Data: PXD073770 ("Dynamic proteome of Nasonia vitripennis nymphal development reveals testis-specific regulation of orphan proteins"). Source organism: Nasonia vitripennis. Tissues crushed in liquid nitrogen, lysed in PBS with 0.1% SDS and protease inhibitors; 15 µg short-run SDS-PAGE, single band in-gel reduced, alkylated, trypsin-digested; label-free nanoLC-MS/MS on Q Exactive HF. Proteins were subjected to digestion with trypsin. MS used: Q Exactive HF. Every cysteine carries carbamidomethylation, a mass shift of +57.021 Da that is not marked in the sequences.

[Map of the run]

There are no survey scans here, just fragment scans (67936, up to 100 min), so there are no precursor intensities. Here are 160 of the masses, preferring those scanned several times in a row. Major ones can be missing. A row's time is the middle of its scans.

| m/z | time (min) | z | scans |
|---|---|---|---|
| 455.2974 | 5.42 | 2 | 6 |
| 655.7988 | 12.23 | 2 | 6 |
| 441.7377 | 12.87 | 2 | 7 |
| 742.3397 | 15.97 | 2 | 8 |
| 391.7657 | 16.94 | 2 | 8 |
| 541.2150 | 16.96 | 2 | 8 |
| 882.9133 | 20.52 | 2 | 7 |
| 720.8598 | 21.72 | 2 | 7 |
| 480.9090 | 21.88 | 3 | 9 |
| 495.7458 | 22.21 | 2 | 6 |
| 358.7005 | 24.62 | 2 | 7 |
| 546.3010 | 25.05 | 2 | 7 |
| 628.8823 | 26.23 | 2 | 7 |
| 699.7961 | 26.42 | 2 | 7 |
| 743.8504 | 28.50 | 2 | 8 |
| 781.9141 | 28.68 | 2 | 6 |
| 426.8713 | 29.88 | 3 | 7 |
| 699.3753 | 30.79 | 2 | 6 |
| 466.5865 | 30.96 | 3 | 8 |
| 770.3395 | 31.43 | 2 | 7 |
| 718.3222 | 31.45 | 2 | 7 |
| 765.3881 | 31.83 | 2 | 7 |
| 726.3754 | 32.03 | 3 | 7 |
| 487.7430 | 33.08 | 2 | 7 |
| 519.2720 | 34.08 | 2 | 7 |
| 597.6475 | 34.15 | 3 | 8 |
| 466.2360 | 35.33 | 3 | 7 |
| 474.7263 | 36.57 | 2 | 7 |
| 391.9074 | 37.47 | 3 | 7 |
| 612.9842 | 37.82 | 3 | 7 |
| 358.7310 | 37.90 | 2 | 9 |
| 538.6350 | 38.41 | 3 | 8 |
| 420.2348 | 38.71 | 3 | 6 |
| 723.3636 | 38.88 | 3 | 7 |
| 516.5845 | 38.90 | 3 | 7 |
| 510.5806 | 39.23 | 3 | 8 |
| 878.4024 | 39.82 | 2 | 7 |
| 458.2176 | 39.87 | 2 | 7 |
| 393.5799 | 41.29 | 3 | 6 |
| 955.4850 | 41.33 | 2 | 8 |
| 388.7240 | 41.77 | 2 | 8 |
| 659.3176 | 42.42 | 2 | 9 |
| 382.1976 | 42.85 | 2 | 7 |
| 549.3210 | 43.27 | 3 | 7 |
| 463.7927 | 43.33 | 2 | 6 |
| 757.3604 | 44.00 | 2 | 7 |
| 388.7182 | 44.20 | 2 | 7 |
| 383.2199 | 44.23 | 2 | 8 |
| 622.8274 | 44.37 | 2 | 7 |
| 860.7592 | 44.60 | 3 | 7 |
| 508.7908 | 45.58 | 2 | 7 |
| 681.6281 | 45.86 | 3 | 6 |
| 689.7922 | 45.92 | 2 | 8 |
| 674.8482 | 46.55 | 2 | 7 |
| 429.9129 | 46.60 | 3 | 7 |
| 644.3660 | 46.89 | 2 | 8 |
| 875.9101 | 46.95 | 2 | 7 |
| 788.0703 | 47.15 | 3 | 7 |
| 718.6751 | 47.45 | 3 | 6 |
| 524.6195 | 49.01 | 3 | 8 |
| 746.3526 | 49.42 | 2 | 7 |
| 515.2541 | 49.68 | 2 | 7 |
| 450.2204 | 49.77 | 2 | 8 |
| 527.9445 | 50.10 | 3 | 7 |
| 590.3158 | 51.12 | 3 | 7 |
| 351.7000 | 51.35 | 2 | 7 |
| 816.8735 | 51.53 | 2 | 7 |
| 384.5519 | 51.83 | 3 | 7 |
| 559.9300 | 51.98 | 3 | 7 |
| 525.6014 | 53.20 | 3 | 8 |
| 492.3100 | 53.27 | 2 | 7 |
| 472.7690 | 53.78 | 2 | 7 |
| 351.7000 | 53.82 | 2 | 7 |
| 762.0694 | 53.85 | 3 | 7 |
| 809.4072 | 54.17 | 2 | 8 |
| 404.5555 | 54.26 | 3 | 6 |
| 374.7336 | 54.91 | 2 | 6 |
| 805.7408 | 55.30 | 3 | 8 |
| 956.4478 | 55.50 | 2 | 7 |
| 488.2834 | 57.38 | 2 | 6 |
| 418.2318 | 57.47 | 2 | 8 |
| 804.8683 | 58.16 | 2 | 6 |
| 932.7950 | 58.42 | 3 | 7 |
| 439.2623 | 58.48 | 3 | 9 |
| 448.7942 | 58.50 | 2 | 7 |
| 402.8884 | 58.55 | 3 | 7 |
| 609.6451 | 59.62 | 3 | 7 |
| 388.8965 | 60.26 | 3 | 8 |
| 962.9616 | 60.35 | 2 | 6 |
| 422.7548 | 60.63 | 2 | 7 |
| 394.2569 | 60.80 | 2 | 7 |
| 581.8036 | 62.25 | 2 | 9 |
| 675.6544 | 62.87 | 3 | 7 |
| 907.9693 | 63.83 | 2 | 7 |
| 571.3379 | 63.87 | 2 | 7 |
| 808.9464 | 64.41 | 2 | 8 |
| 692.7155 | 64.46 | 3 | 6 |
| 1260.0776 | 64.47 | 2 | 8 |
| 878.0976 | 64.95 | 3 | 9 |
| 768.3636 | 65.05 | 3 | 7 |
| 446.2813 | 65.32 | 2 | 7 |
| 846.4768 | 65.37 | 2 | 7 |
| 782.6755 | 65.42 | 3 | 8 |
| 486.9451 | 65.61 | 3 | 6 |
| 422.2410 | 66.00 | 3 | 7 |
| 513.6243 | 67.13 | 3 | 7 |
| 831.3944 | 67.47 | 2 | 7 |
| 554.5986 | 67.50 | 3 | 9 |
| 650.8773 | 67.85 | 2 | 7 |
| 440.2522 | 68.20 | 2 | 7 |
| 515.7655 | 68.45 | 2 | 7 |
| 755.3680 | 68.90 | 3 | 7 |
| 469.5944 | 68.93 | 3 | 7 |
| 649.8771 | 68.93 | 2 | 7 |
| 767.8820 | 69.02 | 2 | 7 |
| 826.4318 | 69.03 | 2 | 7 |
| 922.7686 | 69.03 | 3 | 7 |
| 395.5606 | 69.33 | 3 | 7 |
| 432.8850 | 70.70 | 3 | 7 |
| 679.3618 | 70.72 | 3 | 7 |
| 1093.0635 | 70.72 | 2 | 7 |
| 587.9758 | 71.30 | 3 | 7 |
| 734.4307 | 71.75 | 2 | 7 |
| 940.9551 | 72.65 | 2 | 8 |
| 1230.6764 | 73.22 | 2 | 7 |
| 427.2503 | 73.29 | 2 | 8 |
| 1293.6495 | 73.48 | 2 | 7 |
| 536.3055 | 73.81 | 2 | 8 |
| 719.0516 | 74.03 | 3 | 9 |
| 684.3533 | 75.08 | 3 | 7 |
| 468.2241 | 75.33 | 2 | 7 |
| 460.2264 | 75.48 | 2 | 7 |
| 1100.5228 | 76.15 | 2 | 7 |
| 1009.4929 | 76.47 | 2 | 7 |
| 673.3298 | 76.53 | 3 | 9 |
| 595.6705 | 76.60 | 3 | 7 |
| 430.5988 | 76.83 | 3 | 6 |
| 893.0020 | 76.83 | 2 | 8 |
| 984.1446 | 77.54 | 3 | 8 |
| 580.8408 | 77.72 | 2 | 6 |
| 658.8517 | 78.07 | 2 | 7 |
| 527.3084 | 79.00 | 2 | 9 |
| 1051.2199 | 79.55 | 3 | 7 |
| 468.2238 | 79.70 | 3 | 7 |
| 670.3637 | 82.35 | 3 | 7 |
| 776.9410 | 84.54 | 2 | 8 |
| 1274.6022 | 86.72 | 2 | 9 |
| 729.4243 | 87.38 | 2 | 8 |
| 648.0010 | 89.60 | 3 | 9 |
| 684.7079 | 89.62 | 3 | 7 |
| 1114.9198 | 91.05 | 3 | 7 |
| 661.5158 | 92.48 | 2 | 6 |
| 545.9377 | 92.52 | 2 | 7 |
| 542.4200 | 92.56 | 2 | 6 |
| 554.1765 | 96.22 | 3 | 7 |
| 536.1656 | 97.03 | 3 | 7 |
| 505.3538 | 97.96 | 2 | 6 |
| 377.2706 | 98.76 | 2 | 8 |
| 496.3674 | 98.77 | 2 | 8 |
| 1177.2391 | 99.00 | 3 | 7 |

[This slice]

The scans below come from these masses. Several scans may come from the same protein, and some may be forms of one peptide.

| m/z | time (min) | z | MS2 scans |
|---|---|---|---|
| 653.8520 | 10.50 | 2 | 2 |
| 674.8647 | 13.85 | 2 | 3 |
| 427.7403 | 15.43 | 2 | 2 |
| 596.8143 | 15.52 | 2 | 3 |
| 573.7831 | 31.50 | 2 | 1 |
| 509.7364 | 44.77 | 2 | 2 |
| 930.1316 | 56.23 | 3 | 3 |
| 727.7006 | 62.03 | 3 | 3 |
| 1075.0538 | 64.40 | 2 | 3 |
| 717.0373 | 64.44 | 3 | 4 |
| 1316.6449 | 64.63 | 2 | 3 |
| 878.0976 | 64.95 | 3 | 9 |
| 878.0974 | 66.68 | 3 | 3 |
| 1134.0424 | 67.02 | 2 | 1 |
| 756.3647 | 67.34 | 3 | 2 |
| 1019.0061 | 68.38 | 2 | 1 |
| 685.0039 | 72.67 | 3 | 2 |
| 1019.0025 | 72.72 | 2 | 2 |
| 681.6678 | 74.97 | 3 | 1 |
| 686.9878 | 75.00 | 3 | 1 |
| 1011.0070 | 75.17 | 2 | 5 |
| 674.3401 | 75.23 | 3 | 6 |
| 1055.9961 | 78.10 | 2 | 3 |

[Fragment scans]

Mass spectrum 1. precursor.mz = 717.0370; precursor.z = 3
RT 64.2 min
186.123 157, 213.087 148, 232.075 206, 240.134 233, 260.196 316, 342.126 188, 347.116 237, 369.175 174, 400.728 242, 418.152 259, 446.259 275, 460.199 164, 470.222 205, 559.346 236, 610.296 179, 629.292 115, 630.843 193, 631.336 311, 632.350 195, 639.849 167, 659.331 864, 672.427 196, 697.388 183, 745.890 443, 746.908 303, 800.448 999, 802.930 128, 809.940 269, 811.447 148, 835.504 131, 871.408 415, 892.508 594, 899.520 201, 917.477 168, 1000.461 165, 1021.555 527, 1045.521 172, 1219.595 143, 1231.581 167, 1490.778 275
Hits: {"KACWIPDEKEGYLLGEIK": "near certain"}
Protein: Myosin heavy chain, muscle (A0A7M7QTN5)
Peak assignments: y2 260.196, y4 446.259, y5 559.346, y6 672.427, y8 892.508, y9 1021.555, y11^2 639.849, y13 1490.778, y13^2 745.890, b5 659.331, b7 871.408, b8 1000.461, b10^2 629.292, y11-18^2 630.843, y11-17^2 631.336, int PD 213.087, int AC 232.075, int PDE 342.126, int CW 347.116, int ACW 418.152, int CWI 460.199, int PDEK 470.222

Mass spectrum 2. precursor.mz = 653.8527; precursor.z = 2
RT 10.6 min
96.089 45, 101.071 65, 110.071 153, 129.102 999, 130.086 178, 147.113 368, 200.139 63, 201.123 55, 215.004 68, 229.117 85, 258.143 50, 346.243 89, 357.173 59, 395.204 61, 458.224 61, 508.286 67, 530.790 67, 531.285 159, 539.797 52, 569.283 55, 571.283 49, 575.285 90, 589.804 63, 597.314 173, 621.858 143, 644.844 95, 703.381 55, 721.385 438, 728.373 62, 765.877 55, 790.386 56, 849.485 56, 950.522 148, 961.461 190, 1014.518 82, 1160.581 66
Hits: {"IDQTKPYDAKK": "near certain"}
Protein: Myosin heavy chain, muscle (A0A7M7QTN5)
Peak assignments: y1 147.113, y3 346.243, y6 721.385, y7 849.485, y8 950.522, y9^2 539.797, y10^2 597.314, b2 229.117, b3 357.173, b4 458.224, b8 961.461, b10 1160.581, y1-18 129.102, y1-17 130.086, y6-18 703.381, y9-18^2 530.790, y9-17^2 531.285, b5-17 569.283, a2 201.123, precursor-18^2 644.844, int AK 200.139, int PYDAK 575.285, immonium Q 101.071

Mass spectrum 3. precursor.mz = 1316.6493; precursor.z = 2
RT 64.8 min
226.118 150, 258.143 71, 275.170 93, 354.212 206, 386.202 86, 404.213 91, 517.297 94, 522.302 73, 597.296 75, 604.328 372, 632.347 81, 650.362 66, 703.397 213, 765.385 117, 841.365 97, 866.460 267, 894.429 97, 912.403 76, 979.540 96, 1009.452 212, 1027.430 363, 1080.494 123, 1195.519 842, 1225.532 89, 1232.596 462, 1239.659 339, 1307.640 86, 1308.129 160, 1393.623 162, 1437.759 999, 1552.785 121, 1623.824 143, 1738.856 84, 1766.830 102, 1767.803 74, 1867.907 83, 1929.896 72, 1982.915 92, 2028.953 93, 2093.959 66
Hits: {"PAPQKQDEDADPTPYLYVSLEQK": "near certain"}
Protein: Myosin heavy chain, muscle (A0A7M7QTN5)
Peak assignments: y2 275.170, y3 404.213, y4 517.297, y5 604.328, y6 703.397, y7 866.460, y8 979.540, y10 1239.659, y12 1437.759, y13 1552.785, y14 1623.824, y15 1738.856, y16 1867.907, y17 1982.915, y21^2 1232.596, b5 522.302, b6 650.362, b7 765.385, b8 894.429, b9 1009.452, b10 1080.494, b11 1195.519, b13 1393.623, b16 1766.830, b17 1929.896, b18 2028.953, y2-17 258.143, y3-18 386.202, y18-17 2093.959, b6-18 632.347, precursor-18^2 1307.640, precursor-17^2 1308.129, int PQ 226.118, int PQK 354.212, int PQKQD 597.296

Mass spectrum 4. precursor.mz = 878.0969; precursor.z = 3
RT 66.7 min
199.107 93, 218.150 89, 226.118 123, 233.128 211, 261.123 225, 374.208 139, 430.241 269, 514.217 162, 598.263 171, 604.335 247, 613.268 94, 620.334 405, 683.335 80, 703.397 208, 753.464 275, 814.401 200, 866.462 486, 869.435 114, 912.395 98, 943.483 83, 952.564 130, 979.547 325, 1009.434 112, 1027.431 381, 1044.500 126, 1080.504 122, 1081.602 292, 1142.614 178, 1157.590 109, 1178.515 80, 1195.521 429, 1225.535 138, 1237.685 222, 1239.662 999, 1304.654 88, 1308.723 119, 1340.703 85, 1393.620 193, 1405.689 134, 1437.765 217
The same neutral mass as scan 3, at another charge, but 2 min later. Recurring here: that scan's b11, b13, y5, y6, y7, y8, y10 and y12.
Hits: {"PAPQKQDEDADPTPYLYVSLEQK": "very likely"}
Protein: Myosin heavy chain, muscle (A0A7M7QTN5)
Peak assignments: y5 604.335, y6 703.397, y7 866.462, y8 979.547, y9 1142.614, y10 1239.662, y10^2 620.334, y11 1340.703, y12 1437.765, b10 1080.504, b11 1195.521, b11^2 598.263, b13 1393.620, int PT 199.107, int PQ 226.118, int PY-28 233.128, int PY 261.123, int PYL 374.208

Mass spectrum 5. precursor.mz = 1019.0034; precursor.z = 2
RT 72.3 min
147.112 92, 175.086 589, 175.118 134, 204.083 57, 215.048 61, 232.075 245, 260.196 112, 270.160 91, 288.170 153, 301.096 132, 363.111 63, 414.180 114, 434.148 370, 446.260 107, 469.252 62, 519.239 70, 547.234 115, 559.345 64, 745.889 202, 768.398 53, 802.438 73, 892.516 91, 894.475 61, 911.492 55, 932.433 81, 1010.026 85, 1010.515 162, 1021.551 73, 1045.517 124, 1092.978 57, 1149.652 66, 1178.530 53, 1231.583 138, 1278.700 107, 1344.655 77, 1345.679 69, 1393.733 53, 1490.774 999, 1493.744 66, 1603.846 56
Relative to scan 1, this peptide measures about 112.10 Da lighter. Recurring here: scan 1's y2, y4, y5, y8, y9, y13 and y13^2. Moved by the same mass: scan 1's b5 to 547.234 (b4 here).
Hits: {"ACW(+15.99)IPDEKEGYLLGEIK": "very likely"}
Protein: Myosin heavy chain, muscle (A0A7M7QTN5)
Peak assignments: y1 147.112, y2 260.196, y4 446.260, y5 559.345, y8 892.516, y9 1021.551, y10 1149.652, y11 1278.700, y12 1393.733, y13 1490.774, y13^2 745.889, y14 1603.846, y14^2 802.438, b2 232.075, b3 434.148, b4 547.234, y15-18^2 894.475, a2 204.083, a4 519.239, int CW(+15.99) 363.111

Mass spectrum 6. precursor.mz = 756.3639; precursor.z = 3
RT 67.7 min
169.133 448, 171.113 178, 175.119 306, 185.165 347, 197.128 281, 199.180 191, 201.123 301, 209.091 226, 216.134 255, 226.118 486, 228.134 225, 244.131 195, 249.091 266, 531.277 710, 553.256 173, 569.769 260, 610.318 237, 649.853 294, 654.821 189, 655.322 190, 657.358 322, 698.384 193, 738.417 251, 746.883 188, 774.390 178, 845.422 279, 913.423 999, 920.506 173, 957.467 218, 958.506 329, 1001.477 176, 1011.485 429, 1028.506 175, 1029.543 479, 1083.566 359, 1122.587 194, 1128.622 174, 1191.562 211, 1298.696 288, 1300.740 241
Hits: {"QDEDADPTPYLYVSLEQKR": "toss-up"}
Protein: Myosin heavy chain, muscle (A0A7M7QTN5), if the peptide is right
Peak assignments: y1 175.119, y10 1298.696, y10^2 649.853, y11^2 698.384

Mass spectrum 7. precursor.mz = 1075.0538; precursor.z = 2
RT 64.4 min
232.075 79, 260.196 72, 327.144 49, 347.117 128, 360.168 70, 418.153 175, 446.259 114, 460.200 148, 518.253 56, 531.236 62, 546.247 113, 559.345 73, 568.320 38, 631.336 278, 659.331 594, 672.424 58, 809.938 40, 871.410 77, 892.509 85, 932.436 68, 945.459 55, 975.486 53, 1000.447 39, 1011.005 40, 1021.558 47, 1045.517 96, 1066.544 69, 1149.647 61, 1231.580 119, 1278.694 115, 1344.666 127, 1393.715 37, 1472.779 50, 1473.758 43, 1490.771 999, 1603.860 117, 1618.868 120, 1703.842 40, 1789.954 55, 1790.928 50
The same neutral mass as scan 1, in a different charge state and at about the same time. Shared peaks include scan 1's b8, y2, y4, y5, y6, y8, y9 and y13.
Hits: {"KACWIPDEKEGYLLGEIK": "near certain"}
Protein: Myosin heavy chain, muscle (A0A7M7QTN5)
Peak assignments: y2 260.196, y4 446.259, y5 559.345, y6 672.424, y8 892.509, y9 1021.558, y10 1149.647, y11 1278.694, y12 1393.715, y13 1490.771, y14 1603.860, y15 1789.954, y16^2 975.486, y17^2 1011.005, b3 360.168, b4 546.247, b5 659.331, b7 871.410, b8 1000.447, b14 1703.842, b16^2 945.459, y11-17^2 631.336, y13-17 1473.758, a4 518.253, precursor-17^2 1066.544, int AC 232.075, int CW 347.117, int ACW 418.153, int CWI 460.200, int ACWI 531.236

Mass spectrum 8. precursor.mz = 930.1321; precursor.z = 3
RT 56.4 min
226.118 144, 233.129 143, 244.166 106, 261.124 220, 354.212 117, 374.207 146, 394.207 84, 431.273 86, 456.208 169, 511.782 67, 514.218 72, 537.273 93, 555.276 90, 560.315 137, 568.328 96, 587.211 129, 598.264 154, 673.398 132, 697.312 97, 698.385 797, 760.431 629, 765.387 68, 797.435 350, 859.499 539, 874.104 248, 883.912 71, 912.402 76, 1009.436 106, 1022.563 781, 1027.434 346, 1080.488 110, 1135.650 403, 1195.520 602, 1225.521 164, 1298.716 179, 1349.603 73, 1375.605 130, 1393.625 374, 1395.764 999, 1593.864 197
Relative to scan 3, the neutral mass is about 156.09 Da heavier. The peaks in common include that scan's b7, b10, b11 and b13. Moved by the same mass: scan 3's y3 to 560.315 (y4 here), y4 to 673.398 (y5 here), y5 to 760.431 (y6 here), y6 to 859.499 (y7 here), y7 to 1022.563 (y8 here).
Hits: {"PAPQKQDEDADPTPYLYVSLEQKR": "near certain"}
Protein: Myosin heavy chain, muscle (A0A7M7QTN5)
Peak assignments: y3 431.273, y4 560.315, y5 673.398, y6 760.431, y7 859.499, y8 1022.563, y8^2 511.782, y9 1135.650, y9^2 568.328, y10 1298.716, y11 1395.764, y11^2 698.385, y13 1593.864, y13^2 797.435, y22^3 874.104, b4 394.207, b7 765.387, b10 1080.488, b11 1195.520, b11^2 598.264, b13 1393.625, b13^2 697.312, b16^2 883.912, b13-18 1375.605, int PQ 226.118, int PY-28 233.129, int PY 261.124, int PQK 354.212, int PYL 374.207, int PYLY 537.273

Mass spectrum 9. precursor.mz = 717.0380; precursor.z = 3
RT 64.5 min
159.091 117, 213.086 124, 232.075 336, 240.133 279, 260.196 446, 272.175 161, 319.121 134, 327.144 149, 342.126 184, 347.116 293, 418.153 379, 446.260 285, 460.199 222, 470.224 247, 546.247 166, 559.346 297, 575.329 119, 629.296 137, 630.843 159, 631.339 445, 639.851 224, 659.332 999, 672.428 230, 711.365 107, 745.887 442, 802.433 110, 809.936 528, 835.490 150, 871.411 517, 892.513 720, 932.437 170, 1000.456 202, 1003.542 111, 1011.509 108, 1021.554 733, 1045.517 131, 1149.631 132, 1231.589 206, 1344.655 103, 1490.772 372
Same neutral mass as scan 7, in a different charge state and at about the same time. Shared peaks include scan 7's b8, y2, y4, y5, y6, y8, y9 and y13.
Hits: {"KACWIPDEKEGYLLGEIK": "near certain"}
Protein: Myosin heavy chain, muscle (A0A7M7QTN5)
Peak assignments: y2 260.196, y4 446.260, y5 559.346, y6 672.428, y7 835.490, y8 892.513, y9 1021.554, y10^2 575.329, y11^2 639.851, y13 1490.772, y13^2 745.887, y14^2 802.433, b4 546.247, b5 659.332, b7 871.411, b8 1000.456, b10^2 629.296, y9-18 1003.542, y11-18^2 630.843, y11-17^2 631.339, precursor-17^3 711.365, int PD 213.086, int AC 232.075, int CW-28 319.121, int PDE 342.126, int CW 347.116, int ACW 418.153, int CWI 460.199, int PDEK 470.224, immonium W 159.091

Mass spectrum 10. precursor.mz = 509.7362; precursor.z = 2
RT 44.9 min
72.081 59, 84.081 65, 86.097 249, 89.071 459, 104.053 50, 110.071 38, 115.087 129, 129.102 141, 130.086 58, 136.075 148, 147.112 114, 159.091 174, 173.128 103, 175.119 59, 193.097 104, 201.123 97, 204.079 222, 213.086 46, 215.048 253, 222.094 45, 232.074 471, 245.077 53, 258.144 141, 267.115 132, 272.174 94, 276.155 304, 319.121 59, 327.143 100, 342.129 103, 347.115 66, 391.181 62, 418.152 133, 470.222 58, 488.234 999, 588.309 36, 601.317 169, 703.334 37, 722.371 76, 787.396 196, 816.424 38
Hits: {"ACWIPDEK": "near certain"}
Protein: Myosin heavy chain, muscle (A0A7M7QTN5)
Peak assignments: y1 147.112, y2 276.155, y3 391.181, y4 488.234, y5 601.317, y6 787.396, b2 232.074, b3 418.152, y1-18 129.102, y1-17 130.086, y2-18 258.144, y4-18 470.222, a2 204.079, int PD 213.086, int DE 245.077, int CW-28 319.121, int PDE 342.129, int CW 347.115, immonium K-17 84.081, immonium L/I 86.097, immonium W 159.091

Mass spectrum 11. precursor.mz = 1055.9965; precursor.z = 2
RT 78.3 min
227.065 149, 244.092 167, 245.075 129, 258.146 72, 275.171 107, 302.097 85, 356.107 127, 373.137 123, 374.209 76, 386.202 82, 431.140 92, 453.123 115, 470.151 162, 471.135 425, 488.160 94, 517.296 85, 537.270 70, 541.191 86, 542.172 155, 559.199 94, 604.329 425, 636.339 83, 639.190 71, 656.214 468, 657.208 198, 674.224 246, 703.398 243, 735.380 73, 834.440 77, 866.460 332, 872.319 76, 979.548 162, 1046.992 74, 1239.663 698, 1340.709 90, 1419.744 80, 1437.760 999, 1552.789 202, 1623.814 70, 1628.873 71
Against scan 4, this peptide measures about 521.29 Da lighter. Shared peaks include that scan's y5, y6, y7, y8, y10, y11 and y12. Shifted by that mass: scan 4's b11 to 674.224 (b6 here), b13 to 872.319 (b8 here).
Hits: {"QDEDADPTPYLYVSLEQK": "near certain"}
Protein: Myosin heavy chain, muscle (A0A7M7QTN5)
Peak assignments: y2 275.171, y4 517.296, y5 604.329, y6 703.398, y7 866.460, y8 979.548, y10 1239.663, y11 1340.709, y12 1437.760, y13 1552.789, y14 1623.814, b2 244.092, b3 373.137, b4 488.160, b5 559.199, b6 674.224, b8 872.319, y2-17 258.146, y3-18 386.202, y12-18 1419.744, b2-17 227.065, b3-17 356.107, b4-18 470.151, b4-17 471.135, b5-18 541.191, b5-17 542.172, b6-18 656.214, precursor-18^2 1046.992, int DE 245.075, int DAD 302.097, int PYL 374.209, int DEDA 431.140, int PYLY 537.270, int PYLYV 636.339

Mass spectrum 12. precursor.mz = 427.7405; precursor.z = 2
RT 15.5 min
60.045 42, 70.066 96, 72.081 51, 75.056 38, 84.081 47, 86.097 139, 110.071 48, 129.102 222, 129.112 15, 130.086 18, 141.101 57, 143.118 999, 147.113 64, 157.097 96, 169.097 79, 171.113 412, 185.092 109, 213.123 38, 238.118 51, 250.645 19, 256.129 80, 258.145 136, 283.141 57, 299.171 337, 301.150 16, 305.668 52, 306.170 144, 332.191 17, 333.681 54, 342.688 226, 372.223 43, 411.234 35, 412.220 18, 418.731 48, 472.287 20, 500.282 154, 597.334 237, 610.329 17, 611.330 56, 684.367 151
Hits: {"GISPAPGQK": "near certain"}
Protein: a variant or close relative of Myosin heavy chain, muscle (A0A7M7QTN5)
Peak assignments: y1 147.113, y3 332.191, y5 500.282, y5^2 250.645, y6 597.334, y6^2 299.171, y7 684.367, y7^2 342.688, b2 171.113, b3 258.145, y1-18 129.102, y1-17 130.086, y4-18 411.234, y4-17 412.220, y7-18^2 333.681, a2 143.118, precursor-18^2 418.731, int PA-28 141.101, int SP-28 157.097, int PA 169.097, int SP 185.092, int SPA-18 238.118, int SPA 256.129, int PGQ 283.141, immonium S 60.045, immonium P 70.066, immonium K-17 84.081, immonium L/I 86.097

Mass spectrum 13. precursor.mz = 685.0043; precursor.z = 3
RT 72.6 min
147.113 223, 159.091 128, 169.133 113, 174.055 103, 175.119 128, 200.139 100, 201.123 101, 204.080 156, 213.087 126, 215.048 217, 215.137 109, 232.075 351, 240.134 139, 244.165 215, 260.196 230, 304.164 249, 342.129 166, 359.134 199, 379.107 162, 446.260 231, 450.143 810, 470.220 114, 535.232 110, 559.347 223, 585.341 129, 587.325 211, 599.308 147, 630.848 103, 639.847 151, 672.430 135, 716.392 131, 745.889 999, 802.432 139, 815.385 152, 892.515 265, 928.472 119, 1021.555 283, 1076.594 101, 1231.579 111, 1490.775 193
Relative to scan 5, this peptide measures about 16.00 Da heavier. The peaks in common include scan 5's y2, y4, y5, y8, y9, y13, y13^2 and y14^2. Shifted by that mass: scan 5's b3 to 450.143.
Hits: {"ACW(+31.99)IPDEKEGYLLGEIK": "very likely"}
Protein: Myosin heavy chain, muscle (A0A7M7QTN5)
Peak assignments: y1 147.113, y2 260.196, y4 446.260, y5 559.347, y6 672.430, y8 892.515, y9 1021.555, y11^2 639.847, y13 1490.775, y13^2 745.889, y14^2 802.432, b2 232.075, b3 450.143, y11-18^2 630.848, a2 204.080, int PD 213.087, int PDE 342.129, int CW(+31.99) 379.107, int PDEK 470.220, immonium W 159.091

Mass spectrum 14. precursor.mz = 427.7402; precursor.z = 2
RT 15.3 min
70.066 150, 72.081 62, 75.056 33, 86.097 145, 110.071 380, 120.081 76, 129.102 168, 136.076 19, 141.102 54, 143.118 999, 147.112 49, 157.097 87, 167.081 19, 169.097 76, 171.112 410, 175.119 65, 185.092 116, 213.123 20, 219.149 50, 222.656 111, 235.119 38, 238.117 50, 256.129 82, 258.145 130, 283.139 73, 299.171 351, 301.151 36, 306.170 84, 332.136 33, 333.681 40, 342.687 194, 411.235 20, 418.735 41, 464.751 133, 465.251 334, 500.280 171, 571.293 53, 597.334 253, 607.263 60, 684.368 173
Same precursor as scan 12 and at about the same time. The peaks in common include that scan's b2, b3, y1, y5, y6, y6^2, y7 and y7^2.
Hits: {"GISPAPGQK": "near certain"}
Protein: a variant or close relative of Myosin heavy chain, muscle (A0A7M7QTN5)
Peak assignments: y1 147.112, y5 500.280, y6 597.334, y6^2 299.171, y7 684.368, y7^2 342.687, b2 171.112, b3 258.145, y1-18 129.102, y4-18 411.235, y7-18^2 333.681, a2 143.118, precursor-18^2 418.735, int PA-28 141.102, int SP-28 157.097, int SP-18 167.081, int PA 169.097, int SP 185.092, int SPA-18 238.117, int SPA 256.129, int PGQ 283.139, immonium P 70.066, immonium L/I 86.097

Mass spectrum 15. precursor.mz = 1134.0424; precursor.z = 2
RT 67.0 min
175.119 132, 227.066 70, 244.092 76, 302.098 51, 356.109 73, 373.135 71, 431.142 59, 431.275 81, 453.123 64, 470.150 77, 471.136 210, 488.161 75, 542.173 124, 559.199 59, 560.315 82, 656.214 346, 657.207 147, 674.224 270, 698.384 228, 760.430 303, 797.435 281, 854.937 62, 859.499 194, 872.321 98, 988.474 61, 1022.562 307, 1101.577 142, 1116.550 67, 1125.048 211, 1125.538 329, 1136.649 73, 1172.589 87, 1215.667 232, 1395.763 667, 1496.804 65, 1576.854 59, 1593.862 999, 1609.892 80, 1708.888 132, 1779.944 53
Compared with scan 11, the neutral mass is about 156.09 Da heavier. The peaks in common include scan 11's b2, b3, b4, b5, b6 and b8. Moved by the same mass: scan 11's y5 to 760.430 (y6 here), y6 to 859.499 (y7 here), y7 to 1022.562 (y8 here), y10 to 1395.763 (y11 here), y11 to 1496.804 (y12 here).
Hits: {"QDEDADPTPYLYVSLEQKR": "near certain"}
Protein: Myosin heavy chain, muscle (A0A7M7QTN5)
Peak assignments: y1 175.119, y3 431.275, y4 560.315, y6 760.430, y7 859.499, y8 1022.562, y11 1395.763, y11^2 698.384, y12 1496.804, y13 1593.862, y13^2 797.435, y14 1708.888, b2 244.092, b3 373.135, b4 488.161, b5 559.199, b6 674.224, b8 872.321, b2-17 227.066, b3-17 356.109, b4-18 470.150, b4-17 471.136, b5-17 542.173, b6-18 656.214, precursor-18^2 1125.048, precursor-17^2 1125.538, int DAD 302.098, int DEDA 431.142

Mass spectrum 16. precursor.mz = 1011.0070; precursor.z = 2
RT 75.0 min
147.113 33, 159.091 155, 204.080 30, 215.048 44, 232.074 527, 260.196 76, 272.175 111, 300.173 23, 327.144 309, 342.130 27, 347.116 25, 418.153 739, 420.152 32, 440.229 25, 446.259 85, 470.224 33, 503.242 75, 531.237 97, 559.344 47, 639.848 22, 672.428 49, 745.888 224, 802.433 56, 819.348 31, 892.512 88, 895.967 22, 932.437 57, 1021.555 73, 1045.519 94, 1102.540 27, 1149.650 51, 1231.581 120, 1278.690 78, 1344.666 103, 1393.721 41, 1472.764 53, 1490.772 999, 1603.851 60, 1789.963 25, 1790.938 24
Compared with scan 5, this peptide measures about 15.99 Da lighter. Recurring here: scan 5's y9, y10, y11, y12, y13, y13^2, y14 and y14^2. Shifted by that mass: that scan's b3 to 418.153, b4 to 531.237.
Hits: {"ACWIPDEKEGYLLGEIK": "near certain"}
Protein: Myosin heavy chain, muscle (A0A7M7QTN5)
Peak assignments: y1 147.113, y2 260.196, y4 446.259, y5 559.344, y6 672.428, y8 892.512, y9 1021.555, y10 1149.650, y11 1278.690, y11^2 639.848, y12 1393.721, y13 1490.772, y13^2 745.888, y14 1603.851, y14^2 802.433, b2 232.074, b3 418.153, b4 531.237, y13-18 1472.764, a2 204.080, a4 503.242, int WI-28 272.175, int WI 300.173, int PDE 342.130, int CW 347.116, int PDEK 470.224, immonium W 159.091

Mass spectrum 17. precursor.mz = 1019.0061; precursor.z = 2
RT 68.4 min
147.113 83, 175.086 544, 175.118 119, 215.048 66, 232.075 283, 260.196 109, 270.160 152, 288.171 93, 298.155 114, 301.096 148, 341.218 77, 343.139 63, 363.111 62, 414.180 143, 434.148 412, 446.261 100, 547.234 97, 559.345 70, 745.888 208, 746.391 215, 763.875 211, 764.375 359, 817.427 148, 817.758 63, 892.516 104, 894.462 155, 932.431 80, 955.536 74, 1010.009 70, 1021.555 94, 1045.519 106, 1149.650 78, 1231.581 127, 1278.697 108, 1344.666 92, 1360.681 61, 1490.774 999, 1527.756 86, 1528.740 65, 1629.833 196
Same precursor as scan 5, but 4 min earlier. Recurring here: scan 5's y4, y5, y8, y9, y10, y11, y13 and y13^2.
Hits: {"ACW(+15.99)IPDEKEGYLLGEIK": "very likely"}
Protein: Myosin heavy chain, muscle (A0A7M7QTN5)
Peak assignments: y1 147.113, y2 260.196, y4 446.261, y5 559.345, y8 892.516, y9 1021.555, y10 1149.650, y11 1278.697, y13 1490.774, y13^2 745.888, b2 232.075, b3 434.148, b4 547.234, y15-18^2 894.462, int CW(+15.99) 363.111, y13^2+i 746.391

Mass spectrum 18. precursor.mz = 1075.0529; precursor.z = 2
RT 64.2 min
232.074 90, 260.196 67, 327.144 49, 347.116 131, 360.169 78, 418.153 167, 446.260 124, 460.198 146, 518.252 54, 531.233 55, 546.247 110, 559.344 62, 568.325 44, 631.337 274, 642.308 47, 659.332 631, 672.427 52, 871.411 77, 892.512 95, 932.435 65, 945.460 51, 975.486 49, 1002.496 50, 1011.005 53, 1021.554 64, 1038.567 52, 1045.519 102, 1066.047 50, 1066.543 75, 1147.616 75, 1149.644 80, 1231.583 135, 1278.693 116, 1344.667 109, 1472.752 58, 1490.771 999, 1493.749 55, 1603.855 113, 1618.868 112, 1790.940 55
Same neutral mass as scan 9, at another charge and at about the same time. The peaks in common include scan 9's b7, y2, y4, y5, y6, y8, y9 and y13.
Hits: {"KACWIPDEKEGYLLGEIK": "near certain"}
Protein: Myosin heavy chain, muscle (A0A7M7QTN5)
Peak assignments: y2 260.196, y4 446.260, y5 559.344, y6 672.427, y8 892.512, y9 1021.554, y10 1149.644, y11 1278.693, y13 1490.771, y14 1603.855, y16^2 975.486, y17^2 1011.005, b3 360.169, b4 546.247, b5 659.332, b7 871.411, b16^2 945.460, y11-17^2 631.337, y13-18 1472.752, y17-17^2 1002.496, b5-17 642.308, a4 518.252, precursor-18^2 1066.047, precursor-17^2 1066.543, int AC 232.074, int CW 347.116, int ACW 418.153, int CWI 460.198, int ACWI 531.233

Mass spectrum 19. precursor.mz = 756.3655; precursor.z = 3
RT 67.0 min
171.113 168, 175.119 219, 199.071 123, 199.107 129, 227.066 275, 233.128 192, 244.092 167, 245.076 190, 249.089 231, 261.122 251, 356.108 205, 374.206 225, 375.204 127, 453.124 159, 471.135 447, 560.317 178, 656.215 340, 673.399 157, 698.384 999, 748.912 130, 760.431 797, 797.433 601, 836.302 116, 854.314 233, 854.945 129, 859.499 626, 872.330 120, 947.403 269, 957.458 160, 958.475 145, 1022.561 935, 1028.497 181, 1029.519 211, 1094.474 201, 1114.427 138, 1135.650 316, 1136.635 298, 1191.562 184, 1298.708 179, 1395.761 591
Same neutral mass as scan 15, at another charge and at about the same time. Recurring here: scan 15's y1, y4, y6, y7, y8, y11, y11^2 and y13^2.
Hits: {"QDEDADPTPYLYVSLEQKR": "near certain"}
Protein: Myosin heavy chain, muscle (A0A7M7QTN5)
Peak assignments: y1 175.119, y4 560.317, y5 673.399, y6 760.431, y7 859.499, y8 1022.561, y9 1135.650, y10 1298.708, y11 1395.761, y11^2 698.384, y12^2 748.912, y13^2 797.433, y14^2 854.945, b2 244.092, b8 872.330, b2-17 227.066, b3-17 356.108, b4-17 471.135, b6-18 656.215, b8-18 854.314, b10-18 1114.427, int PT-28 171.113, int PT 199.107, int PY-28 233.128, int DE 245.076, int PY 261.122, int PYL 374.206

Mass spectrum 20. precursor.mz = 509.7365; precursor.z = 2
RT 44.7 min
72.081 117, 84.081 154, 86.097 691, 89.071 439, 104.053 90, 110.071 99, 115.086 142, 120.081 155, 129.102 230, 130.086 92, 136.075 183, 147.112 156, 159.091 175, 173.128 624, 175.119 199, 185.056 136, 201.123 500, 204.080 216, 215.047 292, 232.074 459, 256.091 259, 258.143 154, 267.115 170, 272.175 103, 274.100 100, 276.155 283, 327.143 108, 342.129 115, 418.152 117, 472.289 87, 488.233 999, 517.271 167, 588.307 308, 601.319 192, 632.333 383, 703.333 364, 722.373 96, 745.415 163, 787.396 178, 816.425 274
Same precursor as scan 10 and at about the same time. The peaks in common include that scan's b2, b3, y1, y2, y4, y5 and y6.
Hits: {"ACWIPDEK": "near certain"}
Protein: Myosin heavy chain, muscle (A0A7M7QTN5)
Peak assignments: y1 147.112, y2 276.155, y4 488.233, y5 601.319, y6 787.396, b2 232.074, b3 418.152, y1-18 129.102, y1-17 130.086, y2-18 258.143, a2 204.080, int PDE 342.129, immonium K-17 84.081, immonium L/I 86.097, immonium W 159.091

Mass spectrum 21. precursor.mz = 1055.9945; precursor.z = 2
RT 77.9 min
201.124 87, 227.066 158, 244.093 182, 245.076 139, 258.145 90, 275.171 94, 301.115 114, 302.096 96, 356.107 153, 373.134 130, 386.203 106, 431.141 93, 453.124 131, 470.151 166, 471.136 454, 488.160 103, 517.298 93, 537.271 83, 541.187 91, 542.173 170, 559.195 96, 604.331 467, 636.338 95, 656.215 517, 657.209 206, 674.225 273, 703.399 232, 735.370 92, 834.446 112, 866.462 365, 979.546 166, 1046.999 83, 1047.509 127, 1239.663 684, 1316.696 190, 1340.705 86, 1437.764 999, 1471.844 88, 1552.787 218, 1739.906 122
Same precursor as scan 11 and at about the same time. Recurring here: that scan's y5, y6, y7, y8, y10, y11, y12 and y13.
Hits: {"QDEDADPTPYLYVSLEQK": "near certain"}
Protein: Myosin heavy chain, muscle (A0A7M7QTN5)
Peak assignments: y2 275.171, y4 517.298, y5 604.331, y6 703.399, y7 866.462, y8 979.546, y10 1239.663, y11 1340.705, y12 1437.764, y13 1552.787, b2 244.093, b3 373.134, b4 488.160, b5 559.195, b6 674.225, y2-17 258.145, y3-18 386.203, b2-17 227.066, b3-17 356.107, b4-18 470.151, b4-17 471.136, b5-18 541.187, b5-17 542.173, b6-18 656.215, int SL 201.124, int DE 245.076, int DAD 302.096, int DEDA 431.141, int PYLY 537.271, int PYLYV 636.338, int PTPYLY 735.370

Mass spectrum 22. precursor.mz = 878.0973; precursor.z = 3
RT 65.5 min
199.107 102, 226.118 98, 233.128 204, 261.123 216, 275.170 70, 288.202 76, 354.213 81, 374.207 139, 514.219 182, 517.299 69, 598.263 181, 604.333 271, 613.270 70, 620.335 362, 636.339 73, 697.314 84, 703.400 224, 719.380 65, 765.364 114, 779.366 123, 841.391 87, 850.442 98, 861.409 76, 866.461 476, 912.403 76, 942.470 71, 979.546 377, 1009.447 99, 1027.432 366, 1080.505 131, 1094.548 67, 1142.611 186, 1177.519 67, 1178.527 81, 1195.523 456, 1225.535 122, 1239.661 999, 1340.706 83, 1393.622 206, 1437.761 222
The same precursor as scan 4. Shared peaks include scan 4's y6, y7, y8, y9, y10, y10^2, y11 and y12.
Hits: {"PAPQKQDEDADPTPYLYVSLEQK": "near certain"}
Protein: Myosin heavy chain, muscle (A0A7M7QTN5)
Peak assignments: y2 275.170, y4 517.299, y5 604.333, y6 703.400, y7 866.461, y8 979.546, y9 1142.611, y10 1239.661, y10^2 620.335, y11 1340.706, y12 1437.761, y12^2 719.380, b9 1009.447, b10 1080.505, b11 1195.523, b11^2 598.263, b13 1393.622, b13^2 697.314, y15-17^2 861.409, b11-18 1177.519, int PT 199.107, int PQ 226.118, int PY-28 233.128, int PY 261.123, int PQK 354.213, int PYL 374.207, int PYLYV 636.339, b11-18+i 1178.527

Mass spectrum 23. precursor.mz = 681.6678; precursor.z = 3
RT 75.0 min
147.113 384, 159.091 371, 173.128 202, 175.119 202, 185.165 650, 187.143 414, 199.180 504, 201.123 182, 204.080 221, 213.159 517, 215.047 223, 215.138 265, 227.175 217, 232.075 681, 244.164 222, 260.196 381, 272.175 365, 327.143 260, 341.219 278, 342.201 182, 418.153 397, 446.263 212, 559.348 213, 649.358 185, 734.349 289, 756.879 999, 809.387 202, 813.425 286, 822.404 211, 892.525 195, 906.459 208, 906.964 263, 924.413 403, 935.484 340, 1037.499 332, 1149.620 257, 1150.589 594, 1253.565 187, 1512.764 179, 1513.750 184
Against scan 16, this peptide measures about 21.98 Da heavier. The peaks in common include that scan's b2, b3, y1, y2, y4, y5 and y8. Shifted by that mass, divided by the ion's charge: that scan's y13 to 1512.764, y13^2 to 756.879, y14^2 to 813.425.
Hits: {"ACWIPDEKEGYLLGEIK plus a sodium ion in place of a proton (+21.982 Da), site not determined": "very likely"}
Protein: Myosin heavy chain, muscle (A0A7M7QTN5)
Peak assignments: y1 147.113, y2 260.196, y4 446.263, y5 559.348, y8 892.525, y13 1512.764, y13^2 756.879, y14^2 813.425, y15^2 906.459, b2 232.075, b3 418.153, a2 204.080, immonium W 159.091, y15^2+i 906.964

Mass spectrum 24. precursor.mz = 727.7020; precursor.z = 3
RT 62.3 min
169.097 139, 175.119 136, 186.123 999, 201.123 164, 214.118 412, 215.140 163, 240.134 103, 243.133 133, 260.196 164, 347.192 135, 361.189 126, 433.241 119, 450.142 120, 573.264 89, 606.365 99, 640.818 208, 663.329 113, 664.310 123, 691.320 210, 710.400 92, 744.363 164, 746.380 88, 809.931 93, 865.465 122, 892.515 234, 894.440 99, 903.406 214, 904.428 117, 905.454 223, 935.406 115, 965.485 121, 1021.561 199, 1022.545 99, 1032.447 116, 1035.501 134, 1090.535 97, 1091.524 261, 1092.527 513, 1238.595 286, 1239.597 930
Hits: {"KACW(+31.99)IPDEKEGYLLGEIK": "toss-up"}
Protein: Myosin heavy chain, muscle (A0A7M7QTN5), if the peptide is right
Peak assignments: y2 260.196, y8 892.515, y9 1021.561, b5 691.320, b7 903.406, b8 1032.447, a5 663.329

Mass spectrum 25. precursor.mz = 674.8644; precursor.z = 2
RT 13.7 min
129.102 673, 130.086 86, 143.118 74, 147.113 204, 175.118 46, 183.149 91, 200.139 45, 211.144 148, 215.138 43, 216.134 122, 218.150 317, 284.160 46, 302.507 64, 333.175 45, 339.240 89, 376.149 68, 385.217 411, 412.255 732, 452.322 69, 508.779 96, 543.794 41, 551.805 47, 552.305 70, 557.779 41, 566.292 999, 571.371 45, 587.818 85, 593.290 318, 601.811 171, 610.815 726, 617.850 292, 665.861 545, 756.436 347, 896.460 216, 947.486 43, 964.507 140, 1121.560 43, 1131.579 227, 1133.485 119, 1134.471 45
Hits: {"RIDQTK(+14.02)PYDAK": "very likely"}
Protein: Myosin heavy chain, muscle (A0A7M7QTN5)
Peak assignments: y1 147.113, y2 218.150, y3 333.175, y5 593.290, y8 964.507, b3 385.217, b6 756.436, b8^2 508.779, b9 1131.579, b9^2 566.292, b10^2 601.811, y1-18 129.102, y1-17 130.086, y2-18 200.139, y8-17 947.486, b9-17^2 557.779, precursor-18^2 665.861, int PYD 376.149

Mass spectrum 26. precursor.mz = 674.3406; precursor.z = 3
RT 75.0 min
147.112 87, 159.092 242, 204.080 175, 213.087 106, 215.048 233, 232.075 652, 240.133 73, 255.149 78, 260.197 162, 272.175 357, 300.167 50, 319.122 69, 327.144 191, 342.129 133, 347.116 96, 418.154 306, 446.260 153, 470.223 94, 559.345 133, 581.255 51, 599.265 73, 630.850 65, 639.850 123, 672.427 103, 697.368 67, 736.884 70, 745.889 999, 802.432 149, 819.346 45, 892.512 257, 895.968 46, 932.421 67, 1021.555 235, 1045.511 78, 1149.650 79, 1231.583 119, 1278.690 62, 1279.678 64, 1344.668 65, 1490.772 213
The same neutral mass as scan 16, in a different charge state and at about the same time. Shared peaks include that scan's y8, y9, y10, y11, y11^2, y13, y13^2 and y14^2.
Hits: {"ACWIPDEKEGYLLGEIK": "near certain"}
Protein: Myosin heavy chain, muscle (A0A7M7QTN5)
Peak assignments: y1 147.112, y2 260.197, y4 446.260, y5 559.345, y6 672.427, y8 892.512, y9 1021.555, y10 1149.650, y11 1278.690, y11^2 639.850, y12^2 697.368, y13 1490.772, y13^2 745.889, y14^2 802.432, b2 232.075, b3 418.154, y11-18^2 630.850, y13-18^2 736.884, a2 204.080, int PD 213.087, int CW-28 319.122, int PDE 342.129, int CW 347.116, int PDEK 470.223, int PDEKE 599.265, immonium W 159.092

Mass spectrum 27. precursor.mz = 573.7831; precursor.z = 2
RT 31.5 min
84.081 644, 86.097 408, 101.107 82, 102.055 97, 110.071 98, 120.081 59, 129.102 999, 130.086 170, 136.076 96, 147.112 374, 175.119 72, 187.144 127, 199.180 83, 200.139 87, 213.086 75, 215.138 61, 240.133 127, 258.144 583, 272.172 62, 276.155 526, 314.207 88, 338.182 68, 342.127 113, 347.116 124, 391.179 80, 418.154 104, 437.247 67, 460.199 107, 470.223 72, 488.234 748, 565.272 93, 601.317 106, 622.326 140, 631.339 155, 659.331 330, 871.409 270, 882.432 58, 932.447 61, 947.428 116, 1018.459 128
Compared with scan 20, this peptide measures about 128.09 Da heavier. Recurring here: scan 20's y1, y2, y4 and y5.
Hits: {"KACWIPDEK": "near certain"}
Protein: Myosin heavy chain, muscle (A0A7M7QTN5)
Peak assignments: y1 147.112, y2 276.155, y3 391.179, y4 488.234, y5 601.317, y7 947.428, y8 1018.459, b2 200.139, b5 659.331, b7 871.409, y1-18 129.102, y1-17 130.086, y2-18 258.144, y4-18 470.223, a1 101.107, a5 631.339, precursor-17^2 565.272, int PD 213.086, int PDE 342.127, int CW 347.116, int ACW 418.154, int CWI 460.199, immonium K-17 84.081, immonium L/I 86.097, immonium E 102.055

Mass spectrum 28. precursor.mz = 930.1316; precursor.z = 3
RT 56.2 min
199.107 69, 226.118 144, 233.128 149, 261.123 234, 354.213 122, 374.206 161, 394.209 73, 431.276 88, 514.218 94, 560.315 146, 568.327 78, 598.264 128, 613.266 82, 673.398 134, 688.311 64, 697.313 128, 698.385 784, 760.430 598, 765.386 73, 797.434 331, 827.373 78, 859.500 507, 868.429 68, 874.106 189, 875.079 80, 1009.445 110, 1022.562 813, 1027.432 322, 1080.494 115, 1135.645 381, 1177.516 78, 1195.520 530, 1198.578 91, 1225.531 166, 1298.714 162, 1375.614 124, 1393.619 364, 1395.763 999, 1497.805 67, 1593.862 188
Same precursor as scan 8 and at about the same time. Shared peaks include that scan's y9, y9^2, y10, y11, y11^2, y13, y13^2 and y22^3.
Hits: {"PAPQKQDEDADPTPYLYVSLEQKR": "near certain"}
Protein: Myosin heavy chain, muscle (A0A7M7QTN5)
Peak assignments: y3 431.276, y4 560.315, y5 673.398, y6 760.430, y7 859.500, y8 1022.562, y9 1135.645, y9^2 568.327, y10 1298.714, y11 1395.763, y11^2 698.385, y13 1593.862, y13^2 797.434, y22^3 874.106, b4 394.209, b7 765.386, b10 1080.494, b11 1195.520, b11^2 598.264, b13 1393.619, b13^2 697.313, b15^2 827.373, b11-18 1177.516, b13-18 1375.614, b13-18^2 688.311, int PT 199.107, int PQ 226.118, int PY-28 233.128, int PY 261.123, int PQK 354.213, int PYL 374.206

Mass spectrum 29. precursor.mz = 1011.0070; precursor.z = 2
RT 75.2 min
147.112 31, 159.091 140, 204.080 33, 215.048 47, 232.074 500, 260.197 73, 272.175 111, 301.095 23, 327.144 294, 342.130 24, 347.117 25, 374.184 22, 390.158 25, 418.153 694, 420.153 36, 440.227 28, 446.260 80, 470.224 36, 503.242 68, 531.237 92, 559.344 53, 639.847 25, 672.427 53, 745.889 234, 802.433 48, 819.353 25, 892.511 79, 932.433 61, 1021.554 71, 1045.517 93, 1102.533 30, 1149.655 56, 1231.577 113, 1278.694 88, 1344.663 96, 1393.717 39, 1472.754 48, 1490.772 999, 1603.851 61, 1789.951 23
The same precursor as scan 16 and at about the same time. Recurring here: that scan's y10, y11, y11^2, y12, y13, y13^2, y14 and y14^2.
Hits: {"ACWIPDEKEGYLLGEIK": "near certain"}
Protein: Myosin heavy chain, muscle (A0A7M7QTN5)
Peak assignments: y1 147.112, y2 260.197, y4 446.260, y5 559.344, y6 672.427, y8 892.511, y9 1021.554, y10 1149.655, y11 1278.694, y11^2 639.847, y12 1393.717, y13 1490.772, y13^2 745.889, y14 1603.851, y14^2 802.433, b2 232.074, b3 418.153, b4 531.237, y13-18 1472.754, a2 204.080, a3 390.158, a4 503.242, int PDE 342.130, int CW 347.117, int PDEK 470.224, immonium W 159.091

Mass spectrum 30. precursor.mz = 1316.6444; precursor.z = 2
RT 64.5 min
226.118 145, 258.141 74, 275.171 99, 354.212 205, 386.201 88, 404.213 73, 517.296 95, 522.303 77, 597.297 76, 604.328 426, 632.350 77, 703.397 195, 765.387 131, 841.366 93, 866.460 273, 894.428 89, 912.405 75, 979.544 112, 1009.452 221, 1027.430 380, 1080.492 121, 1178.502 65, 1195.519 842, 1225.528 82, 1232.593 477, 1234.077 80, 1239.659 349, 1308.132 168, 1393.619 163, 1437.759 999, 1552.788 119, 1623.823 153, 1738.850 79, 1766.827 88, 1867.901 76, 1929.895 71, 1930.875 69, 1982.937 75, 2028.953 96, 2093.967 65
The same neutral mass as scan 22, at another charge. Recurring here: scan 22's y2, y4, y5, y6, y7, y8, y10 and y12.
Hits: {"PAPQKQDEDADPTPYLYVSLEQK": "near certain"}
Protein: Myosin heavy chain, muscle (A0A7M7QTN5)
Peak assignments: y2 275.171, y3 404.213, y4 517.296, y5 604.328, y6 703.397, y7 866.460, y8 979.544, y10 1239.659, y12 1437.759, y13 1552.788, y14 1623.823, y15 1738.850, y16 1867.901, y21^2 1232.593, b5 522.303, b7 765.387, b8 894.428, b9 1009.452, b10 1080.492, b11 1195.519, b13 1393.619, b16 1766.827, b17 1929.895, b18 2028.953, y2-17 258.141, y3-18 386.201, y18-17 2093.967, b6-18 632.350, b11-17 1178.502, precursor-17^2 1308.132, int PQ 226.118, int PQK 354.212, int PQKQD 597.297

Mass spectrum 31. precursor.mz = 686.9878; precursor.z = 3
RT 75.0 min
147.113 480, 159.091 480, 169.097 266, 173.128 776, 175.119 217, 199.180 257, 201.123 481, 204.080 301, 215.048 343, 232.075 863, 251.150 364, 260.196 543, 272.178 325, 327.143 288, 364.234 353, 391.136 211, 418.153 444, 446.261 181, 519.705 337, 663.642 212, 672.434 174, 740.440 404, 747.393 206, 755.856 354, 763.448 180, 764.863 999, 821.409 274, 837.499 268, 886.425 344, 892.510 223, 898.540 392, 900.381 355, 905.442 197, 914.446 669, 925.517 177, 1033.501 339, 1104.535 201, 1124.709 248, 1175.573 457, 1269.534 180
Against scan 26, the neutral mass is about 37.94 Da heavier. Shared peaks include that scan's b2, b3, y1, y2, y4, y6 and y8. Moved by the same mass, divided by the ion's charge: scan 26's y13^2 to 764.863, y14^2 to 821.409.
Hits: {"ACWIPDEKEGYLLGEIK with a calcium ion in place of two protons (+37.947 Da); the site is not settled": "very likely"}
Protein: Myosin heavy chain, muscle (A0A7M7QTN5)
Peak assignments: y1 147.113, y2 260.196, y4 446.261, y6 672.434, y8 892.510, y13^2 764.863, y14^2 821.409, y15^2 914.446, b2 232.075, b3 418.153, b8^2 519.705, b15^2 900.381, y13-18^2 755.856, y15-18^2 905.442, a2 204.080, immonium W 159.091

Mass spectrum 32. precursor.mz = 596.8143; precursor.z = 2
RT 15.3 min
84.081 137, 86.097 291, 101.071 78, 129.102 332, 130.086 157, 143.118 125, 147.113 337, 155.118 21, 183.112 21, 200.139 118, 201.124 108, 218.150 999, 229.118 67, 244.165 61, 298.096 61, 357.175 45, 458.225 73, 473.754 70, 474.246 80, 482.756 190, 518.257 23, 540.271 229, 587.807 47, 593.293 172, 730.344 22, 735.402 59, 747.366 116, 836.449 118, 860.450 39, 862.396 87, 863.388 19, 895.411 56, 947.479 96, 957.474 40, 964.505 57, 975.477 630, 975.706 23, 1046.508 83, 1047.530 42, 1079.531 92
Against scan 25, the neutral mass is about 156.10 Da lighter. Recurring here: scan 25's y1, y2, y5 and y8. Shifted by that mass: that scan's b3 to 229.118 (b2 here), b9 to 975.477 (b8 here).
Hits: {"IDQTK(+14.02)PYDAK": "very likely"}
Protein: Myosin heavy chain, muscle (A0A7M7QTN5)
Peak assignments: y1 147.113, y2 218.150, y5 593.293, y6 735.402, y7 836.449, y8 964.505, y8^2 482.756, y9 1079.531, y9^2 540.271, b2 229.118, b3 357.175, b4 458.225, b7 860.450, b8 975.477, b9 1046.508, y1-18 129.102, y1-17 130.086, y2-18 200.139, y8-17 947.479, y8-18^2 473.754, y8-17^2 474.246, b8-18 957.474, a2 201.124, precursor-18^2 587.807, int TK(+14.02) 244.165, int K(+14.02)PYD 518.257, immonium K-17 84.081, immonium L/I 86.097, immonium Q 101.071

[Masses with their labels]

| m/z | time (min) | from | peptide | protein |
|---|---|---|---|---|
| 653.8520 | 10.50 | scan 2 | IDQTKPYDAKK | Myosin heavy chain, muscle (A0A7M7QTN5) |
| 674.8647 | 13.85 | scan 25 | RIDQTK(+14.02)PYDAK | Myosin heavy chain, muscle (A0A7M7QTN5) |
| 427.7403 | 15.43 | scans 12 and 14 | GISPAPGQK | a variant or close relative of Myosin heavy chain, muscle (A0A7M7QTN5) |
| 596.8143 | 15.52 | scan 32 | IDQTK(+14.02)PYDAK | Myosin heavy chain, muscle (A0A7M7QTN5) |
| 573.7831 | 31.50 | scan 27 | KACWIPDEK | Myosin heavy chain, muscle (A0A7M7QTN5) |
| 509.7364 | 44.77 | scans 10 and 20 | ACWIPDEK | Myosin heavy chain, muscle (A0A7M7QTN5) |
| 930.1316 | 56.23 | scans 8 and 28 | PAPQKQDEDADPTPYLYVSLEQKR | Myosin heavy chain, muscle (A0A7M7QTN5) |
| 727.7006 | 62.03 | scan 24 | KACW(+31.99)IPDEKEGYLLGEIK (only a guess) | Myosin heavy chain, muscle (A0A7M7QTN5), if the peptide is right |
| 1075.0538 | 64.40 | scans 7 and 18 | KACWIPDEKEGYLLGEIK | Myosin heavy chain, muscle (A0A7M7QTN5) |
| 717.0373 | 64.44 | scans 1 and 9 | KACWIPDEKEGYLLGEIK | Myosin heavy chain, muscle (A0A7M7QTN5) |
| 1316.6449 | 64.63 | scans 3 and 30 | PAPQKQDEDADPTPYLYVSLEQK | Myosin heavy chain, muscle (A0A7M7QTN5) |
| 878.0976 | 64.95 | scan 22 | PAPQKQDEDADPTPYLYVSLEQK | Myosin heavy chain, muscle (A0A7M7QTN5) |
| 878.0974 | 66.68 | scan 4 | PAPQKQDEDADPTPYLYVSLEQK | Myosin heavy chain, muscle (A0A7M7QTN5) |
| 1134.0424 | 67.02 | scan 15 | QDEDADPTPYLYVSLEQKR | Myosin heavy chain, muscle (A0A7M7QTN5) |
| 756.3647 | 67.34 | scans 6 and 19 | QDEDADPTPYLYVSLEQKR | Myosin heavy chain, muscle (A0A7M7QTN5) |
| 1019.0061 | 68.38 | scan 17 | ACW(+15.99)IPDEKEGYLLGEIK | Myosin heavy chain, muscle (A0A7M7QTN5) |
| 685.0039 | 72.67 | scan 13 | ACW(+31.99)IPDEKEGYLLGEIK | Myosin heavy chain, muscle (A0A7M7QTN5) |
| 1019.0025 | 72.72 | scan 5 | ACW(+15.99)IPDEKEGYLLGEIK | Myosin heavy chain, muscle (A0A7M7QTN5) |
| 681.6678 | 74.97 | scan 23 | ACWIPDEKEGYLLGEIK, carrying a sodium ion in place of a proton (+21.982 Da) at an undetermined site | Myosin heavy chain, muscle (A0A7M7QTN5) |
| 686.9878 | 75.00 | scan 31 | ACWIPDEKEGYLLGEIK with a calcium ion in place of two protons (+37.947 Da); the site is not settled | Myosin heavy chain, muscle (A0A7M7QTN5) |
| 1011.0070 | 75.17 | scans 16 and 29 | ACWIPDEKEGYLLGEIK | Myosin heavy chain, muscle (A0A7M7QTN5) |
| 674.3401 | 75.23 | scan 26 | ACWIPDEKEGYLLGEIK | Myosin heavy chain, muscle (A0A7M7QTN5) |
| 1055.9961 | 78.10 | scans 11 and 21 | QDEDADPTPYLYVSLEQK | Myosin heavy chain, muscle (A0A7M7QTN5) |

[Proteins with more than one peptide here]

- Scans 1, 2, 3, 4, 5, 7, 8, 9, 10, 11, 12, 13, 14, 15, 16, 17, 18, 19, 20, 21, 22, 23, 25, 26, 27, 28, 29, 30, 31 and 32: 12 peptides of Myosin heavy chain, muscle (A0A7M7QTN5) or of its close relatives. Scans 6 and 24 may belong here too.